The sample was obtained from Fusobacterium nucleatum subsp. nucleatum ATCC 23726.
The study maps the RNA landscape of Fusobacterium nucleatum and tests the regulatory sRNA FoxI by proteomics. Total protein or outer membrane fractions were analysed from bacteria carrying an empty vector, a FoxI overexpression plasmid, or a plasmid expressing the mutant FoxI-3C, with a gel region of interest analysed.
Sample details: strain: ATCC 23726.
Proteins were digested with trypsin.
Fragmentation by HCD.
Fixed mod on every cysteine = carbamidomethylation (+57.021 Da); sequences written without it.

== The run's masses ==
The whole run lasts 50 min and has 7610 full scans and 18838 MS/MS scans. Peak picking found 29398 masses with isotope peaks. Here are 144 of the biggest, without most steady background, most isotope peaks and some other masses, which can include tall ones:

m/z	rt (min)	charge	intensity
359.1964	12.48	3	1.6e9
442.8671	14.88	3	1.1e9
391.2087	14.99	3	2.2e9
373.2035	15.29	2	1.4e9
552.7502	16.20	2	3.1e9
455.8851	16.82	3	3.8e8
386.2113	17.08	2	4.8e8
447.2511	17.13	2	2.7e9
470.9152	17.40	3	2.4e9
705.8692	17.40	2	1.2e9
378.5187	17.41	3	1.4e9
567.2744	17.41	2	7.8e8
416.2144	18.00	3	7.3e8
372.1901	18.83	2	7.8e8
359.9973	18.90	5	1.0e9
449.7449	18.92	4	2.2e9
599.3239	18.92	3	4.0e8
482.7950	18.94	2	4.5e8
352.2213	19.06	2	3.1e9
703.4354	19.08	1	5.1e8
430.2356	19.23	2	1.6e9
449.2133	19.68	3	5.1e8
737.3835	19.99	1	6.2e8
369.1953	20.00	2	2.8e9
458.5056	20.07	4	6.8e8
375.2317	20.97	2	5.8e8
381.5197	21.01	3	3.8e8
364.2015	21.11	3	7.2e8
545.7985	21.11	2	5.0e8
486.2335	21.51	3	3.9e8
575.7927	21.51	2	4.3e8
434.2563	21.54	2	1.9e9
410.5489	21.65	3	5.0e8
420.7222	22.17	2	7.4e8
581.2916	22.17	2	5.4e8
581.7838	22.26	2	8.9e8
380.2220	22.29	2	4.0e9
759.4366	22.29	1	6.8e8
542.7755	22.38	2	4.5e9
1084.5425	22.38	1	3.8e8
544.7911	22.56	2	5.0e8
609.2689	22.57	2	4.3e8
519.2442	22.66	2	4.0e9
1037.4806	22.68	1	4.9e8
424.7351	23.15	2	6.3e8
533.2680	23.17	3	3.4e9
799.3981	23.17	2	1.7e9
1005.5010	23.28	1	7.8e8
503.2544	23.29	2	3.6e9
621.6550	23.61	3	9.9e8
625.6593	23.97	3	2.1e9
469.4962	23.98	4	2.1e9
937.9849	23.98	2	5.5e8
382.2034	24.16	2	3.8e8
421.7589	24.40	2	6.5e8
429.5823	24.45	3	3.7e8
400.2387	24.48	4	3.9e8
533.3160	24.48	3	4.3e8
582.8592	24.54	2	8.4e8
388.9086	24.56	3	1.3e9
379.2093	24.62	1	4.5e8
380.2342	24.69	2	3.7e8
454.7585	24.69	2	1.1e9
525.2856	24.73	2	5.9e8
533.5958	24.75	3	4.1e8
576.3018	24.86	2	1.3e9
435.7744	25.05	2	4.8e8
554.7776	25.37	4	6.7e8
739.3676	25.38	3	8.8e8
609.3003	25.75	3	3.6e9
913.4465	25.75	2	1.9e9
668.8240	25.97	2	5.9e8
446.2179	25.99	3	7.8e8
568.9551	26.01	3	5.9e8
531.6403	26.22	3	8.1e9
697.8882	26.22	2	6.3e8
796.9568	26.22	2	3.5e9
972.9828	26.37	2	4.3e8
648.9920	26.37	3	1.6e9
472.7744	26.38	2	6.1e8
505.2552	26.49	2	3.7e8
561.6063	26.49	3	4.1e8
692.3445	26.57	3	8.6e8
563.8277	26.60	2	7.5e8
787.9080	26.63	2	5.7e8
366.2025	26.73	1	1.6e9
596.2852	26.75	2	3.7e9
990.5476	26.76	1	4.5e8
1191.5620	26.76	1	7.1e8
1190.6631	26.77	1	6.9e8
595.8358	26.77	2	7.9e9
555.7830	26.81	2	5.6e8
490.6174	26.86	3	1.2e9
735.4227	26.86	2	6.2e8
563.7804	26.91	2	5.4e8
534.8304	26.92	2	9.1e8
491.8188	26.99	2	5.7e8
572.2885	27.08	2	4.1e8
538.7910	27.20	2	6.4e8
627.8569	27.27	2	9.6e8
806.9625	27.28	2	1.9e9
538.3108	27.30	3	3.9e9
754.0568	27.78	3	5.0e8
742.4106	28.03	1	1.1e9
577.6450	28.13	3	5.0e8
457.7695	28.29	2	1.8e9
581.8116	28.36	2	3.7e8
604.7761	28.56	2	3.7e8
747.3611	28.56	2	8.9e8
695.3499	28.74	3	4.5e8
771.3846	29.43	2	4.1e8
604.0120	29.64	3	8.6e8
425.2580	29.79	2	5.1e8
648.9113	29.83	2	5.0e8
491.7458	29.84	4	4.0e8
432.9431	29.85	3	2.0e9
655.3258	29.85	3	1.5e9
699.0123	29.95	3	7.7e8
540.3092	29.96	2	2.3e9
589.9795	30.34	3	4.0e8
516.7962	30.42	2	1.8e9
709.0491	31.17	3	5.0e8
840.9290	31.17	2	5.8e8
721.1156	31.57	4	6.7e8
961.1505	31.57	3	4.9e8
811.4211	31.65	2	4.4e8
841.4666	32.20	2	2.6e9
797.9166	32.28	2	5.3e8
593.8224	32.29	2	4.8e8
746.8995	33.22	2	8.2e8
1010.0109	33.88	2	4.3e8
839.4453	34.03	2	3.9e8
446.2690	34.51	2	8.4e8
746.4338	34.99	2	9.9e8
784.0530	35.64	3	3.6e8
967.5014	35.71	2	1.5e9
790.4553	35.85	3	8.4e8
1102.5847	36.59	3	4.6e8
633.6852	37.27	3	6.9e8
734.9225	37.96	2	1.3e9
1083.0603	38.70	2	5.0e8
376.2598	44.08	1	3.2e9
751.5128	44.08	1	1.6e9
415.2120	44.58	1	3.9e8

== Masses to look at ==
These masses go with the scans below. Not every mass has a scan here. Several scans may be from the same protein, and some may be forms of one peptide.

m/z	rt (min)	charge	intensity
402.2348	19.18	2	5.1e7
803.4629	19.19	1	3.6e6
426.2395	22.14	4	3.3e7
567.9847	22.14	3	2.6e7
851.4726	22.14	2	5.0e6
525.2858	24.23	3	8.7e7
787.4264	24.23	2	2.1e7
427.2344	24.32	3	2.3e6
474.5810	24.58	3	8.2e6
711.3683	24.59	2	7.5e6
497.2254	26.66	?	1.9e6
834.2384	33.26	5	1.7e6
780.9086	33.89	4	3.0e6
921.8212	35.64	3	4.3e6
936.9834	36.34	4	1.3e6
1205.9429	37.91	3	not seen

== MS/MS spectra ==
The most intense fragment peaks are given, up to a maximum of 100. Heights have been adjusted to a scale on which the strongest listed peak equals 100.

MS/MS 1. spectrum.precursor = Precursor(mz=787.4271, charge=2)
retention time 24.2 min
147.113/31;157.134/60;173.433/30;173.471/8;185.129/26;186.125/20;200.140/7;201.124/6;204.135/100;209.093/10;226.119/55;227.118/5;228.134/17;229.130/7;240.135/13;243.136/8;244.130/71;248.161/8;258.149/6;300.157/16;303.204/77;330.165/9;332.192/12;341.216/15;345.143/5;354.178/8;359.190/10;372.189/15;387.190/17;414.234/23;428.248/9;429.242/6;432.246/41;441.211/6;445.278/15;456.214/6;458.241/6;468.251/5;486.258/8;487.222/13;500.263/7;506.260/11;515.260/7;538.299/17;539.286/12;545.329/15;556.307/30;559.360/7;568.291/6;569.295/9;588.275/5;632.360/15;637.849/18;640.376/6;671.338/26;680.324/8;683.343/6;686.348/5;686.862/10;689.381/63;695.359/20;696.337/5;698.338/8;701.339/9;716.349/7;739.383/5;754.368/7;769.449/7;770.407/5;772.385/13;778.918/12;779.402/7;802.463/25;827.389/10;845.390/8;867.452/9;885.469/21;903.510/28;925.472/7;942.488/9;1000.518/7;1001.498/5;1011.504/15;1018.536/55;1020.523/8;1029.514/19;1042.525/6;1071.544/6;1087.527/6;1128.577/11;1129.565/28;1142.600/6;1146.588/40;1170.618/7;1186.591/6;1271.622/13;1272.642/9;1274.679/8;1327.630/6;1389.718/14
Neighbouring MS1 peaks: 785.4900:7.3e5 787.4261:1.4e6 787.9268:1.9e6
ID: AIDKQDTIGSIEVGK - confident
Source protein: Imidazolonepropionase (hutI, Q8RFG1)
Annotation:
y2	204.14
y3	303.20
DK internal	244.13
y7	689.38
a2	157.13
y10	1018.54
y4	432.25
y11	1146.59
y1	147.11
b5	556.31
y9	903.51
y11-17	1129.57
b2	185.13
b6	671.34
y8	802.46
y4-18	414.23
b8	885.47
y2-18	186.13
y13^2	695.36
b10	1029.51
y12^2	637.85
DTIG internal	387.19
b5-18	538.30
b3	300.16
y6	632.36
b10-18	1011.50
DKQ internal	372.19
y5	545.33
y13	1389.72
b7	772.39
precursor-17^2	778.92
b5-17	539.29
y11-18	1128.58
b10-18^2	506.26
y13-17^2	686.86
TIGS internal	359.19
b9	942.49
b8-18	867.45
DTI internal	330.17
b4	428.25
IE internal	243.14
y12	1274.68
b7-18	754.37
b10^2	515.26
y10-18	1000.52
b9-17	925.47
SI internal	201.12
b11	1142.60
y10-17	1001.50
y13-18^2	686.35

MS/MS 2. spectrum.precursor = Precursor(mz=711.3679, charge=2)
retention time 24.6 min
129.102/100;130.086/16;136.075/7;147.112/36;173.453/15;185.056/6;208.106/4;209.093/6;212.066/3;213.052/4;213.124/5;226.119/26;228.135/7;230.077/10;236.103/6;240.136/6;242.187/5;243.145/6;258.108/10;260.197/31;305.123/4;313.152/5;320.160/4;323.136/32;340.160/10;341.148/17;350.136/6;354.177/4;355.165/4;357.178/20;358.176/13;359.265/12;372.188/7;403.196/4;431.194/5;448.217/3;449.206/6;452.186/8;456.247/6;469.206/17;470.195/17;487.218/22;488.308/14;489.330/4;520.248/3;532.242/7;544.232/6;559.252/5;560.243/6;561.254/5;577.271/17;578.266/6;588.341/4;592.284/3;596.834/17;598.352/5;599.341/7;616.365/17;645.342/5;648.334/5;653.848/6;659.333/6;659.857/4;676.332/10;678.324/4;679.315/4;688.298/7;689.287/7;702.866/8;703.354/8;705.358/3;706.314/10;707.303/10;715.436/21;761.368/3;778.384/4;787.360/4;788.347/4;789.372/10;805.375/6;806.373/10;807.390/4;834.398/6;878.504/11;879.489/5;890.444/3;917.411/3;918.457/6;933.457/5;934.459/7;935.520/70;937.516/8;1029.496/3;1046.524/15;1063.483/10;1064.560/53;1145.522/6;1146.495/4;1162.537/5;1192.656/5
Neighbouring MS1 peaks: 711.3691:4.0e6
ID: DNKEGYVQEVIK - confident
Source protein: Imidazolonepropionase (hutI, Q8RFG1)
Annotation:
y1-18	129.10
y8	935.52
y9	1064.56
y1	147.11
y2	260.20
b4	487.22
y6	715.44
VQE internal	357.18
b4-17	470.20
y10^2	596.83
y5	616.37
b3-17	341.15
b4-18	469.21
y1-17	130.09
y4	488.31
b3	358.18
y3	359.27
y7	878.50
b6	707.30
QE internal	258.11
b3-18	340.16
b7	806.37
b2	230.08
b9	1063.48
precursor-17^2	702.87
Y immonium	136.08
VQ internal	228.14
b6-18	689.29
y5-17	599.34
b9^2	532.24
NKE internal	372.19
NK internal	243.15
VQEV internal	456.25
EGYV internal	449.21
b5	544.23
b10-17	1145.52
y11^2	653.85
EGY internal	350.14
b10	1162.54
y5-18	598.35
y2-18	242.19
y10	1192.66
y11-17^2	645.34
b2-17	213.05
NKE-18 internal	354.18
b7-18	788.35
GYV internal	320.16
b8-17	917.41
b2-18	212.07
GYVQ internal	448.22

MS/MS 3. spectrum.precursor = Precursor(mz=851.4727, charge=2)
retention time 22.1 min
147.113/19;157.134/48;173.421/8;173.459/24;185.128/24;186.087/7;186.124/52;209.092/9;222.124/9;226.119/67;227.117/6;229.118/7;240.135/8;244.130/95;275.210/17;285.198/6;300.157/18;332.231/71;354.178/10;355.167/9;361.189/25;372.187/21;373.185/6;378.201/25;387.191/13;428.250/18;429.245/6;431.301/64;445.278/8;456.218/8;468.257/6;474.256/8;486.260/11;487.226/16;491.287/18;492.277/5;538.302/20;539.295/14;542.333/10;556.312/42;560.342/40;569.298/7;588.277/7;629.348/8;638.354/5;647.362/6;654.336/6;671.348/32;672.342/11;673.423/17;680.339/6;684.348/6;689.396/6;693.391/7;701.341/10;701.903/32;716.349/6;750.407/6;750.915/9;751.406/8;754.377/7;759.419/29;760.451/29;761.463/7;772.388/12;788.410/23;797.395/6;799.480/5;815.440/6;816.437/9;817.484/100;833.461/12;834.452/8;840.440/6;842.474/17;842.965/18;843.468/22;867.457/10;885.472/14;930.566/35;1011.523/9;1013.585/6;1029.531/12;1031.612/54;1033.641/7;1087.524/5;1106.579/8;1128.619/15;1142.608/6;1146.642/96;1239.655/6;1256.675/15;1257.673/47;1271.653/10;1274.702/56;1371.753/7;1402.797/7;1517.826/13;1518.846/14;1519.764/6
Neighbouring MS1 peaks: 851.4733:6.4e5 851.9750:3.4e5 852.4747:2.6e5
Relative to scan 1, the neutral mass is about 128.09 Da heavier. The peaks in common include scan 1's b4, b5, b6, b7, b8, b10, b11 and y1. Shifted by that mass: that scan's y2 to 332.23 (y3 here), y3 to 431.30 (y4 here), y4 to 560.34 (y5 here), y5 to 673.42 (y6 here), y7 to 817.48 (y8 here).
ID: AIDKQDTIGSIEVGKK - confident
Source protein: Imidazolonepropionase (hutI, Q8RFG1)
Annotation:
y8	817.48
y11	1146.64
DK internal	244.13
y3	332.23
y4	431.30
y12	1274.70
y10	1031.61
GK internal	186.12
a2	157.13
y12-17	1257.67
b5	556.31
y5	560.34
y9	930.57
y13^2	701.90
b6	671.35
y14^2	759.42
b2	185.13
precursor-17^2 iso1	843.47
DKQ internal	372.19
b5-18	538.30
y1	147.11
b3	300.16
precursor-17^2	842.97
b4	428.25
y2	275.21
precursor-18^2	842.47
y6	673.42
y11-18	1128.62
b8	885.47
DTIG internal	387.19
y14	1517.83
b7	772.39
b10	1029.53
b12	1271.65
y5-18	542.33
b8-18	867.46
b10-18	1011.52
y14-18^2 iso1	750.92
y12-17^2	629.35
b7-18	754.38
y13	1402.80
ID internal	229.12
y13-17^2	693.39
b11	1142.61
y14-18^2	750.41
y8-18	799.48

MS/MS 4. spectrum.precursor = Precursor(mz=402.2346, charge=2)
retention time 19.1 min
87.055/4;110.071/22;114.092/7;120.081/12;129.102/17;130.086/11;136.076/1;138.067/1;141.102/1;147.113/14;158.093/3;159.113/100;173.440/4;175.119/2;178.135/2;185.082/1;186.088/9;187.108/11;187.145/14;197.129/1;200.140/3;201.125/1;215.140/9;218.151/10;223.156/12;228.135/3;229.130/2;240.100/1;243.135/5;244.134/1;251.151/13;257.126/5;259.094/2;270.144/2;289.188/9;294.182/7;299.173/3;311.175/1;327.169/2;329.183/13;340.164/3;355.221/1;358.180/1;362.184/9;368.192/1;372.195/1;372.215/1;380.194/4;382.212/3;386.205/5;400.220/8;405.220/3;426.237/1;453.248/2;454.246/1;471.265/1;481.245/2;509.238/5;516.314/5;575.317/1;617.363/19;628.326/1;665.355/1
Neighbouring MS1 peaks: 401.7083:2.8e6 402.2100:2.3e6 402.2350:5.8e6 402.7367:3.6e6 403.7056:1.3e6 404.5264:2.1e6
ID: SVTINAAK - fairly confident
Source protein: Imidazolonepropionase (hutI, Q8RFG1)
Annotation:
a2	159.11
y6	617.36
y1-18	129.10
TI-28 internal	187.15
y1	147.11
TIN internal	329.18
b2	187.11
y1-17	130.09
y2	218.15
TI internal	215.14
NA internal	186.09
y3	289.19
TINA internal	400.22
y5	516.31
NAA internal	257.13
y4-17	386.21
N immonium	87.06
INA internal	299.17
y2-18	200.14
NA-28 internal	158.09
IN internal	228.14
b3-18	270.14
y2-17	201.13
TI-18 internal	197.13

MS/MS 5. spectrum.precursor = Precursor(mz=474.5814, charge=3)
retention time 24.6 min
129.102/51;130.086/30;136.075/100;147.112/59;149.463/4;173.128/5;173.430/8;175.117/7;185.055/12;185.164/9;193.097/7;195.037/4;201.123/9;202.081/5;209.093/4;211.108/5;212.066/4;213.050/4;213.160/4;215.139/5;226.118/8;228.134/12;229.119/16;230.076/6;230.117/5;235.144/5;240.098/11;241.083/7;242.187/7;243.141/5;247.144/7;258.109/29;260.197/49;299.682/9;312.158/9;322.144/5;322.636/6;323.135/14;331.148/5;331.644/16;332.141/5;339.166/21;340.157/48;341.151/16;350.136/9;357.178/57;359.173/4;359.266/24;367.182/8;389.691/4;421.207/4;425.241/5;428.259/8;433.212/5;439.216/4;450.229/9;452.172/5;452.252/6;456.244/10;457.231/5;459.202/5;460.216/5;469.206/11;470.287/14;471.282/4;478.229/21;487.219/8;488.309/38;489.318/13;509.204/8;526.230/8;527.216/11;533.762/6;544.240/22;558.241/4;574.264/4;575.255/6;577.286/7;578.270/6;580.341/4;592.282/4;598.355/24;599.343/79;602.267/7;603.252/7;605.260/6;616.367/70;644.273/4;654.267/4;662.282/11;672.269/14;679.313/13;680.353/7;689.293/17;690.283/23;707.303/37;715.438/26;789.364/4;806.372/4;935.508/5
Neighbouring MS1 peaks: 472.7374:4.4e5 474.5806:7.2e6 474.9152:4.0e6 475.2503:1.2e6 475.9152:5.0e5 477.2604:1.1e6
Same neutral mass as scan 2, at another charge and at about the same time. The peaks in common include that scan's b7, y1, y2, y3, y4, y5, y6 and y8.
ID: DNKEGYVQEVIK - confident
Source protein: Imidazolonepropionase (hutI, Q8RFG1)
Annotation:
Y immonium	136.08
y5-17	599.34
y5	616.37
y1	147.11
VQE internal	357.18
y1-18	129.10
y2	260.20
b3-18	340.16
y4	488.31
b6	707.30
y1-17	130.09
QE internal	258.11
y6	715.44
y3	359.27
y5-18	598.36
b6-17	690.28
b5	544.24
VQE-18 internal	339.17
KEGY internal	478.23
b6-18	689.29
b3-17	341.15
EV internal	229.12
VQ internal	228.13
b4-18	469.21
b5-17	527.22
QE-18 internal	240.10
VQEV internal	456.24
y5-18^2	299.68
EV-28 internal	201.12
EGY internal	350.14
VI-28 internal	185.16
b4	487.22
b5-18	526.23
y2-18	242.19
b2	230.08
EV-18 internal	211.11
y8	935.51
a2	202.08
b8-17^2	459.20
y4-17	471.28
b2-17	213.05
VI internal	213.16
b2-18	212.07
b7	806.37

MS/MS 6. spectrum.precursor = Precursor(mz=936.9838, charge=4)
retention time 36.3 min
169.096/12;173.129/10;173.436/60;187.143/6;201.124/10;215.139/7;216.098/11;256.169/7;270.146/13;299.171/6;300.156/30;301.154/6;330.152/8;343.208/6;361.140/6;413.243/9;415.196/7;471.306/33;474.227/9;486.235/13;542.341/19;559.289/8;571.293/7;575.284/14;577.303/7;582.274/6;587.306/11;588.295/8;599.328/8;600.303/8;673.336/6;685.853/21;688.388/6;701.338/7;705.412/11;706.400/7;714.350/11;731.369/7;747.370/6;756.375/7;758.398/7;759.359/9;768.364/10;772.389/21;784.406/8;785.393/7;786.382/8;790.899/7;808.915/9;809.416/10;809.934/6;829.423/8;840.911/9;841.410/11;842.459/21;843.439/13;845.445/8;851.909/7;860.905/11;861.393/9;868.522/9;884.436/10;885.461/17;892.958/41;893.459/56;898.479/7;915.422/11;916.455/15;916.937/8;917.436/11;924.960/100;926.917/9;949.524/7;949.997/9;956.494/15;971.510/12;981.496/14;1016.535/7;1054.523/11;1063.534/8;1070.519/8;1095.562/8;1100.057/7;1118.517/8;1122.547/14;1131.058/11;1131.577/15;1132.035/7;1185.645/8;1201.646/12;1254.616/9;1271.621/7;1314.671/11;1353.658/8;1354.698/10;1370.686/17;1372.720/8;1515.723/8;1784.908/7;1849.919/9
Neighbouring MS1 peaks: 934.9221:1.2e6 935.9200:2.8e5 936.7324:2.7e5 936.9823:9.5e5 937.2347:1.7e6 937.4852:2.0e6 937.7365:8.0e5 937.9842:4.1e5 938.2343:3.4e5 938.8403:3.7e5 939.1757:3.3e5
ID: ITDSGINALANSNVIADLLPATSFNLM[Oxidation]EHYAPARK via the M+1 peak - confident
Source protein: Imidazolonepropionase (hutI, Q8RFG1)
Annotation:
y16^2	924.96
y16-64^2 iso1	893.46
y16-64^2	892.96
y4	471.31
IAD internal	300.16
b8	772.39
y7	842.46
y5	542.34
b9	885.46
b14	1370.69
y16-17^2	916.46
b10	956.49
y17^2	981.50
y20-17^2	1122.55
PAT internal	270.15
y8	971.51
b6	587.31
y20^2	1131.06
y6	705.41
y14^2 iso1	841.41
y14-64^2 iso1	809.42
b13-17	1254.62
y14^2	840.91
b5	474.23
y14-64^2	808.92
b14-17	1353.66
y19^2	1095.56
b7	701.34
b2	215.14
b13	1271.62
NSNV internal	415.20
y16-64	1784.91
y6-17	688.39
INA internal	299.17
a2	187.14
y11^2	673.34

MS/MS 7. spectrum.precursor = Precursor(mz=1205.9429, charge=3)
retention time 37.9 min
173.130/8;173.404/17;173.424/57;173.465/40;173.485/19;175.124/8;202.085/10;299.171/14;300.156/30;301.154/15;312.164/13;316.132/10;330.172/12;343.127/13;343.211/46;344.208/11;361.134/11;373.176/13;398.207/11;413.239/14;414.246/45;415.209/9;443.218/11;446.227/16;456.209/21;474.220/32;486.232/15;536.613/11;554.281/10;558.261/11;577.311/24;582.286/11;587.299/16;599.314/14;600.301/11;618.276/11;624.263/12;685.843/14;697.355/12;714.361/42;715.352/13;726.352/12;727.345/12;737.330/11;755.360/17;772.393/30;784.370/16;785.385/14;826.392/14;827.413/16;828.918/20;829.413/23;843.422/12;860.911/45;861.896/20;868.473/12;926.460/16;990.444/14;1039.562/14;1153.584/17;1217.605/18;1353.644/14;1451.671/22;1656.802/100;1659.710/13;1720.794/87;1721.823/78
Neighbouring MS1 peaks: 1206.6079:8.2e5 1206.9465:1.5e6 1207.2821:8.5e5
ID: ITDSGINALANSNVIADLLPATSFNLM[Oxidation]EHYAPAR - fairly confident
Source protein: Imidazolonepropionase (hutI, Q8RFG1)
Annotation:
y15	1720.79
y3	343.21
y15^2	860.91
y4	414.25
y6	714.36
b5	474.22
IAD internal	300.16
b8	772.39
y5	577.31
y12	1451.67
b5-18	456.21
b8-17	755.36
y10-64	1153.58
b6	587.30
a5	446.23
b14-17	1353.64
IADL internal	413.24
INA internal	299.17
y7-17	826.39
y8	990.44
y6-17	697.36
y12^2	726.35
y7	843.42
b3	330.17
TDSG internal	361.13

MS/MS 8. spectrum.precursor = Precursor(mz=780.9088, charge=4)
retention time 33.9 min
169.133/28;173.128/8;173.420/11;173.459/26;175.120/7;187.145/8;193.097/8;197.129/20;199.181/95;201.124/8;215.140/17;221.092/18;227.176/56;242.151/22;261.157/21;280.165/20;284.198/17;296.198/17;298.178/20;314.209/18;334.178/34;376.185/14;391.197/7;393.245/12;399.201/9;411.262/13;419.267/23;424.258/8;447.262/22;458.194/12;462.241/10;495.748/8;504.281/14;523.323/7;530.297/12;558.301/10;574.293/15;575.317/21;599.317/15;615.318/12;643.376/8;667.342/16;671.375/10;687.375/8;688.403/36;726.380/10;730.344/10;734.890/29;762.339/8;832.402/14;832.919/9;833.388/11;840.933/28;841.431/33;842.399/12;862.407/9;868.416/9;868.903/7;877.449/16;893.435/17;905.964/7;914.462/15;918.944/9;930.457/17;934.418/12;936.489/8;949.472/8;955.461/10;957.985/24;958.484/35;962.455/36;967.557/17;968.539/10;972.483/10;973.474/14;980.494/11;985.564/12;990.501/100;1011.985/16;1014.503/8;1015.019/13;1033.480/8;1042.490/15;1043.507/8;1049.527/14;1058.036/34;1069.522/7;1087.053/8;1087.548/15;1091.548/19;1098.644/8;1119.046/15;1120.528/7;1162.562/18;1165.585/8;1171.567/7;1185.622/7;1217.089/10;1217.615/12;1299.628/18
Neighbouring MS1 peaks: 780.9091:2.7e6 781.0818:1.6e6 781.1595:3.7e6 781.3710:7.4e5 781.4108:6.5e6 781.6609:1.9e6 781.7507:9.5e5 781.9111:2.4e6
ID: ILGYLQPVTLVSTFM[Oxidation]AAHATPPEYKDNK - confident
Source protein: Imidazolonepropionase (hutI, Q8RFG1)
Annotation:
y8	990.50
a2	199.18
b2	227.18
b6	688.40
y17^2	962.46
y5^2	334.18
PV-28 internal	169.13
a4	419.27
b4	447.26
LQ internal	242.15
y2	261.16
PV internal	197.13
PVT internal	298.18
PVT-18 internal	280.17
y9	1091.55
y11	1299.63
VTL internal	314.21
y10	1162.56
GY internal	221.09
TL internal	215.14
y7	893.44
VTL-18 internal	296.20
b9-18	967.56
b3	284.20
y17-64^2	930.46
y5	667.34
y18^2	1011.99
y20^2	1119.05
y20-64^2 iso1	1087.55
y4	504.28
y3	376.19
y8-17	973.47
PVTL internal	411.26
b9	985.56
PPEYK internal	615.32
y22^2	1217.09
b9-17	968.54
b6-17	671.38
y8-18	972.48
PPEYKD internal	730.34
y16^2	918.94
y15^2	868.42
GY-28 internal	193.10
VT-28 internal	173.13
VT internal	201.12
y8^2	495.75
TL-28 internal	187.15
b10	1098.64
y20-64^2	1087.05

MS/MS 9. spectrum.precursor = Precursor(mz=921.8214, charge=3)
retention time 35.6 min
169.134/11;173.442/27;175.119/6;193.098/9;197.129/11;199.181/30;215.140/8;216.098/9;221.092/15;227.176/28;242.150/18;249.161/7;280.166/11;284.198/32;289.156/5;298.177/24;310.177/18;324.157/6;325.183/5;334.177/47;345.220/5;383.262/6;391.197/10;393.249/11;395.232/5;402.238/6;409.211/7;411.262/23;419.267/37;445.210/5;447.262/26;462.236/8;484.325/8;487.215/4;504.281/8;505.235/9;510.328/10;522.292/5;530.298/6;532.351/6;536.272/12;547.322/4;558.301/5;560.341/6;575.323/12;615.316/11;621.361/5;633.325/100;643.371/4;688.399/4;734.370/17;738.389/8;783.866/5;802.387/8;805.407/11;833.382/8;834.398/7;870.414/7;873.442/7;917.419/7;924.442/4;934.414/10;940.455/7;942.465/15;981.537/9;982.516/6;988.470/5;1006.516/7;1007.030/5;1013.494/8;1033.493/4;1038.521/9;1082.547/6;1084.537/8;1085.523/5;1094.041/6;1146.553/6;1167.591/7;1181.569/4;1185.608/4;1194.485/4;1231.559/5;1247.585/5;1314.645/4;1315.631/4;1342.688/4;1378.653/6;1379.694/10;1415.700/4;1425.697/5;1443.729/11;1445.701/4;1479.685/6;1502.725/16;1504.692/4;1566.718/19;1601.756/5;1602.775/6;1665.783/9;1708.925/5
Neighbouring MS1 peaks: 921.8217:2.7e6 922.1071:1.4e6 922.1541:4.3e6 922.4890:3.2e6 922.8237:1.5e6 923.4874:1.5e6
Compared with scan 8, this peptide measures about 357.16 Da lighter. Recurring here: scan 8's b2, b3, b4 and b6. Shifted by that mass: scan 8's y5 to 310.18 (y2 here), y7 to 536.27 (y4 here), y8 to 633.33 (y5 here), y9 to 734.37 (y6 here), y10 to 805.41 (y7 here).
ID: ILGYLQPVTLVSTFM[Oxidation]AAHATPPEYK - confident
Source protein: Imidazolonepropionase (hutI, Q8RFG1)
Annotation:
y5	633.33
LGY internal	334.18
a4	419.27
b3	284.20
a2	199.18
b2	227.18
b4	447.26
PVT internal	298.18
PVTL internal	411.26
y14	1566.72
y2	310.18
y6	734.37
y14-64	1502.73
y8	942.47
y4	536.27
y5-18	615.32
PVT-18 internal	280.17
y7	805.41
PVTLV internal	510.33
y19^2	1038.52
y15	1665.78
y10	1084.54
GYLQ internal	462.24
y9	1013.49
y17^2	940.46
y12	1378.65
y20-17^2	1094.04
b5	560.34
a5	532.35
y13	1479.69
b19-17^2	1007.03
y11	1231.56
y14^2	783.87
QPV internal	325.18
b6	688.40
PPEY internal	487.22
y8-18	924.44
y12-64	1314.65
y13-64	1415.70

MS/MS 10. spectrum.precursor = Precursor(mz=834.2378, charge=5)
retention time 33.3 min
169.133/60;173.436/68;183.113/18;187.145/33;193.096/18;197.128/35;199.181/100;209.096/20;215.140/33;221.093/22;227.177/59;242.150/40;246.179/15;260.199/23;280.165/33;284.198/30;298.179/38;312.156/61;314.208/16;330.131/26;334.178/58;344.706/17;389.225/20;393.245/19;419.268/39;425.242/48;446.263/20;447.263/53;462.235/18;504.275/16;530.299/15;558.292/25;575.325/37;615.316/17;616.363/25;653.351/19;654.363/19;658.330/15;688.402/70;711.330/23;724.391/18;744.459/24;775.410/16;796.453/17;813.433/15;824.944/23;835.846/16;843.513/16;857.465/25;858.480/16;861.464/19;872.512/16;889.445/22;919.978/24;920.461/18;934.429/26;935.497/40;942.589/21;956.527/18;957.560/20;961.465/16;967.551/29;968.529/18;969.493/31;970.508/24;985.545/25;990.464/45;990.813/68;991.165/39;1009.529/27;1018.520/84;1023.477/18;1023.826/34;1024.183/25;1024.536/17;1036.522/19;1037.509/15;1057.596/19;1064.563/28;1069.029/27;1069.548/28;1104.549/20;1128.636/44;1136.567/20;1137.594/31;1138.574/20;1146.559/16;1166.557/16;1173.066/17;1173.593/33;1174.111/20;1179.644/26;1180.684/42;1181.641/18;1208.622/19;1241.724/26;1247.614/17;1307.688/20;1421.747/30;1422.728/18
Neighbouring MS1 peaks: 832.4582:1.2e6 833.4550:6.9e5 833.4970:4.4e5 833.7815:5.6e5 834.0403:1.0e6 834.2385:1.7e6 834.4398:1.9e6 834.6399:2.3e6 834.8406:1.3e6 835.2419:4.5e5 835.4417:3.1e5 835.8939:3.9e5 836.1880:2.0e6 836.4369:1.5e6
ID: ILGYLQPVTLVSTFM[Oxidation]AAHATPPEYKDNKEGYVQEVIK via the M+1 peak - fairly confident
Source protein: Imidazolonepropionase (hutI, Q8RFG1)
Annotation:
a2	199.18
y17^2	1018.52
b6	688.40
b2	227.18
LGY internal	334.18
b4	447.26
y26^3	990.46
b11-17	1180.68
a4	419.27
b3	284.20
y12	1421.75
b9-18	967.55
y9	1064.56
y18^2	1069.03
y17-18^2	1009.53
y5	616.36
y2	260.20
y19^2	1104.55
y21^2	1208.62
y7-17	861.46
GYLQ internal	462.24
b9-17	968.53
PPEYK internal	615.32
y13^2	775.41
VTL internal	314.21
y25^3	961.47

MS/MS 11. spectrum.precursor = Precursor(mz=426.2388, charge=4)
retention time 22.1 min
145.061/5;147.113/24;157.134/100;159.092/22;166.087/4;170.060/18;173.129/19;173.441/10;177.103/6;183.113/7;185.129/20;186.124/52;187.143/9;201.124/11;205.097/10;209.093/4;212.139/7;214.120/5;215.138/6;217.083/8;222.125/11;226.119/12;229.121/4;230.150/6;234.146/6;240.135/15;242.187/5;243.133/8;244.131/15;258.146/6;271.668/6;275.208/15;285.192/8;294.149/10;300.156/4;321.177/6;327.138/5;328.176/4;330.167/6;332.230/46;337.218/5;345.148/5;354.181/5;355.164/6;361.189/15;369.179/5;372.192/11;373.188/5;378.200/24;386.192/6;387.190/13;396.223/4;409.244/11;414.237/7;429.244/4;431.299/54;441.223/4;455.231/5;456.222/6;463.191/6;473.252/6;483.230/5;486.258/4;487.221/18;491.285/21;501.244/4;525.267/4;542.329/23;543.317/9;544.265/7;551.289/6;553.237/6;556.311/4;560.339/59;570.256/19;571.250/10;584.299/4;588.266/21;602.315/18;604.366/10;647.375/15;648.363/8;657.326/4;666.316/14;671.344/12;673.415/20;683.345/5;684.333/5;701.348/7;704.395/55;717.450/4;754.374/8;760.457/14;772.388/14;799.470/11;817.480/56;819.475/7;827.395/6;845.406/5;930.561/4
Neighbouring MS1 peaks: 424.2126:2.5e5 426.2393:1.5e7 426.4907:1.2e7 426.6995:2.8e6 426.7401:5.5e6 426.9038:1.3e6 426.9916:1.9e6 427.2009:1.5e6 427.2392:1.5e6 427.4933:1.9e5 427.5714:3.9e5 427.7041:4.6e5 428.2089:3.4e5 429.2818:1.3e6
The same neutral mass as scan 3, at another charge and at about the same time. The peaks in common include that scan's b7, y1, y2, y3, y4, y5, y8 and y9.
ID: AIDKQDTIGSIEVGKK - confident
Source protein: Imidazolonepropionase (hutI, Q8RFG1)
Annotation:
a2	157.13
y5	560.34
y8	817.48
y4	431.30
GK internal	186.12
y3	332.23
y1	147.11
y5-18	542.33
b2	185.13
SI-28 internal	173.13
IGS-18 internal	240.14
y2	275.21
DK internal	244.13
y7	760.46
b7	772.39
DTIG internal	387.19
b6	671.34
y8-18	799.47
y8^2	409.24
SI internal	201.12
TI-28 internal	187.14
y5-17	543.32
IE internal	243.13
VGK internal	285.19
b7-18	754.37
DT internal	217.08
EVGK internal	414.24
SI-18 internal	183.11
y5-18^2	271.67
TI internal	215.14
IGS internal	258.15
DTI internal	330.17
GS internal	145.06
y6^2	337.22
ID internal	229.12
y9	930.56
b3	300.16
b5	556.31

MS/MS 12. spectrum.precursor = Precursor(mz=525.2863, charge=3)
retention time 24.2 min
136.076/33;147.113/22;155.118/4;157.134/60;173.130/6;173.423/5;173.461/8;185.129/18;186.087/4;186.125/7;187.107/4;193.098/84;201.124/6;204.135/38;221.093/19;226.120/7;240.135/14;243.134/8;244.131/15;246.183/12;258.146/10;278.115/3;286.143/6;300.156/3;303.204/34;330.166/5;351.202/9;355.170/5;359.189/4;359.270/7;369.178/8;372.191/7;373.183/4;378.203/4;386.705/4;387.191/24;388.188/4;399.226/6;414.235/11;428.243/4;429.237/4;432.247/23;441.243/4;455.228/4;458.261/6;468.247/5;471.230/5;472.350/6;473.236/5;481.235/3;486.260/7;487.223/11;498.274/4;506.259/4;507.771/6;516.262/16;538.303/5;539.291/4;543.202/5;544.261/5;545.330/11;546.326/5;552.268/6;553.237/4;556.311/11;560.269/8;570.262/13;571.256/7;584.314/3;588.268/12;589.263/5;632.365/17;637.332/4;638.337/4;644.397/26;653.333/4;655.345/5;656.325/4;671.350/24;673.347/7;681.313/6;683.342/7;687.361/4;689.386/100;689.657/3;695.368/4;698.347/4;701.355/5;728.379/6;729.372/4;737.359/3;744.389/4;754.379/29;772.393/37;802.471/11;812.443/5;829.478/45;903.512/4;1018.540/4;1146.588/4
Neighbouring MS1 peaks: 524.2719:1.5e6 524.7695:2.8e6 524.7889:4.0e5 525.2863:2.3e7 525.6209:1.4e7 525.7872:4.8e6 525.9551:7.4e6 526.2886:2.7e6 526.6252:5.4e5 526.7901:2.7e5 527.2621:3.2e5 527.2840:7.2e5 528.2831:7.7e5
Same neutral mass as scan 1, at another charge and at about the same time. The peaks in common include scan 1's y5, y6, y7, y8, y9, y10, y11 and y13^2.
ID: AIDKQDTIGSIEVGK - confident
Source protein: Imidazolonepropionase (hutI, Q8RFG1)
Annotation:
y7	689.39
a2	157.13
y2	204.14
b7	772.39
y3	303.20
b7-18	754.38
DTIG internal	387.19
y4	432.25
y1	147.11
b2	185.13
y6	632.37
DK internal	244.13
IGS-18 internal	240.14
y5	545.33
y8	802.47
y4-18	414.24
b5	556.31
IGS internal	258.15
IE internal	243.13
y2-18	186.13
DKQ internal	372.19
SI-28 internal	173.13
IEVG internal	399.23
SI internal	201.12
EVG internal	286.14
KQDT internal	473.24
DTI internal	330.17
b5-18	538.30
a7	744.39
b10-18^2	506.26
b5-17	539.29
y10	1018.54
SIEV internal	429.24
y2-17	187.11
y9	903.51
y13^2	695.37
b6-18	653.33
y11	1146.59
b3	300.16

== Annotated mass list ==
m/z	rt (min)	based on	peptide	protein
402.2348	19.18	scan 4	SVTINAAK	hutI
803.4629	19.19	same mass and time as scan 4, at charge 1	SVTINAAK	hutI
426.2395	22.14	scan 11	AIDKQDTIGSIEVGKK	hutI
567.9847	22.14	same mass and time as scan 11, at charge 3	AIDKQDTIGSIEVGKK	hutI
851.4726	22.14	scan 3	AIDKQDTIGSIEVGKK	hutI
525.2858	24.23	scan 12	AIDKQDTIGSIEVGK	hutI
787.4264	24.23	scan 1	AIDKQDTIGSIEVGK	hutI
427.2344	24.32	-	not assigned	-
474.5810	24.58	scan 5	DNKEGYVQEVIK	hutI
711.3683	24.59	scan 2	DNKEGYVQEVIK	hutI
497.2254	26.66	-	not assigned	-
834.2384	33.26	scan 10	ILGYLQPVTLVSTFM[Oxidation]AAHATPPEYKDNKEGYVQEVIK via the M+1 peak	hutI
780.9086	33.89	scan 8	ILGYLQPVTLVSTFM[Oxidation]AAHATPPEYKDNK	hutI
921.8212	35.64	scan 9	ILGYLQPVTLVSTFM[Oxidation]AAHATPPEYK	hutI
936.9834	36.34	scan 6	ITDSGINALANSNVIADLLPATSFNLM[Oxidation]EHYAPARK via the M+1 peak	hutI
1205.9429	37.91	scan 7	ITDSGINALANSNVIADLLPATSFNLM[Oxidation]EHYAPAR	hutI

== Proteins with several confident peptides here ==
- Scans 1, 2, 3, 4, 5, 6, 7, 8, 9, 10, 11 and 12: 9 peptides of Imidazolonepropionase (hutI, Q8RFG1). These scans cover residues 167-203, 275-309 and 354-377 of its 413 residues.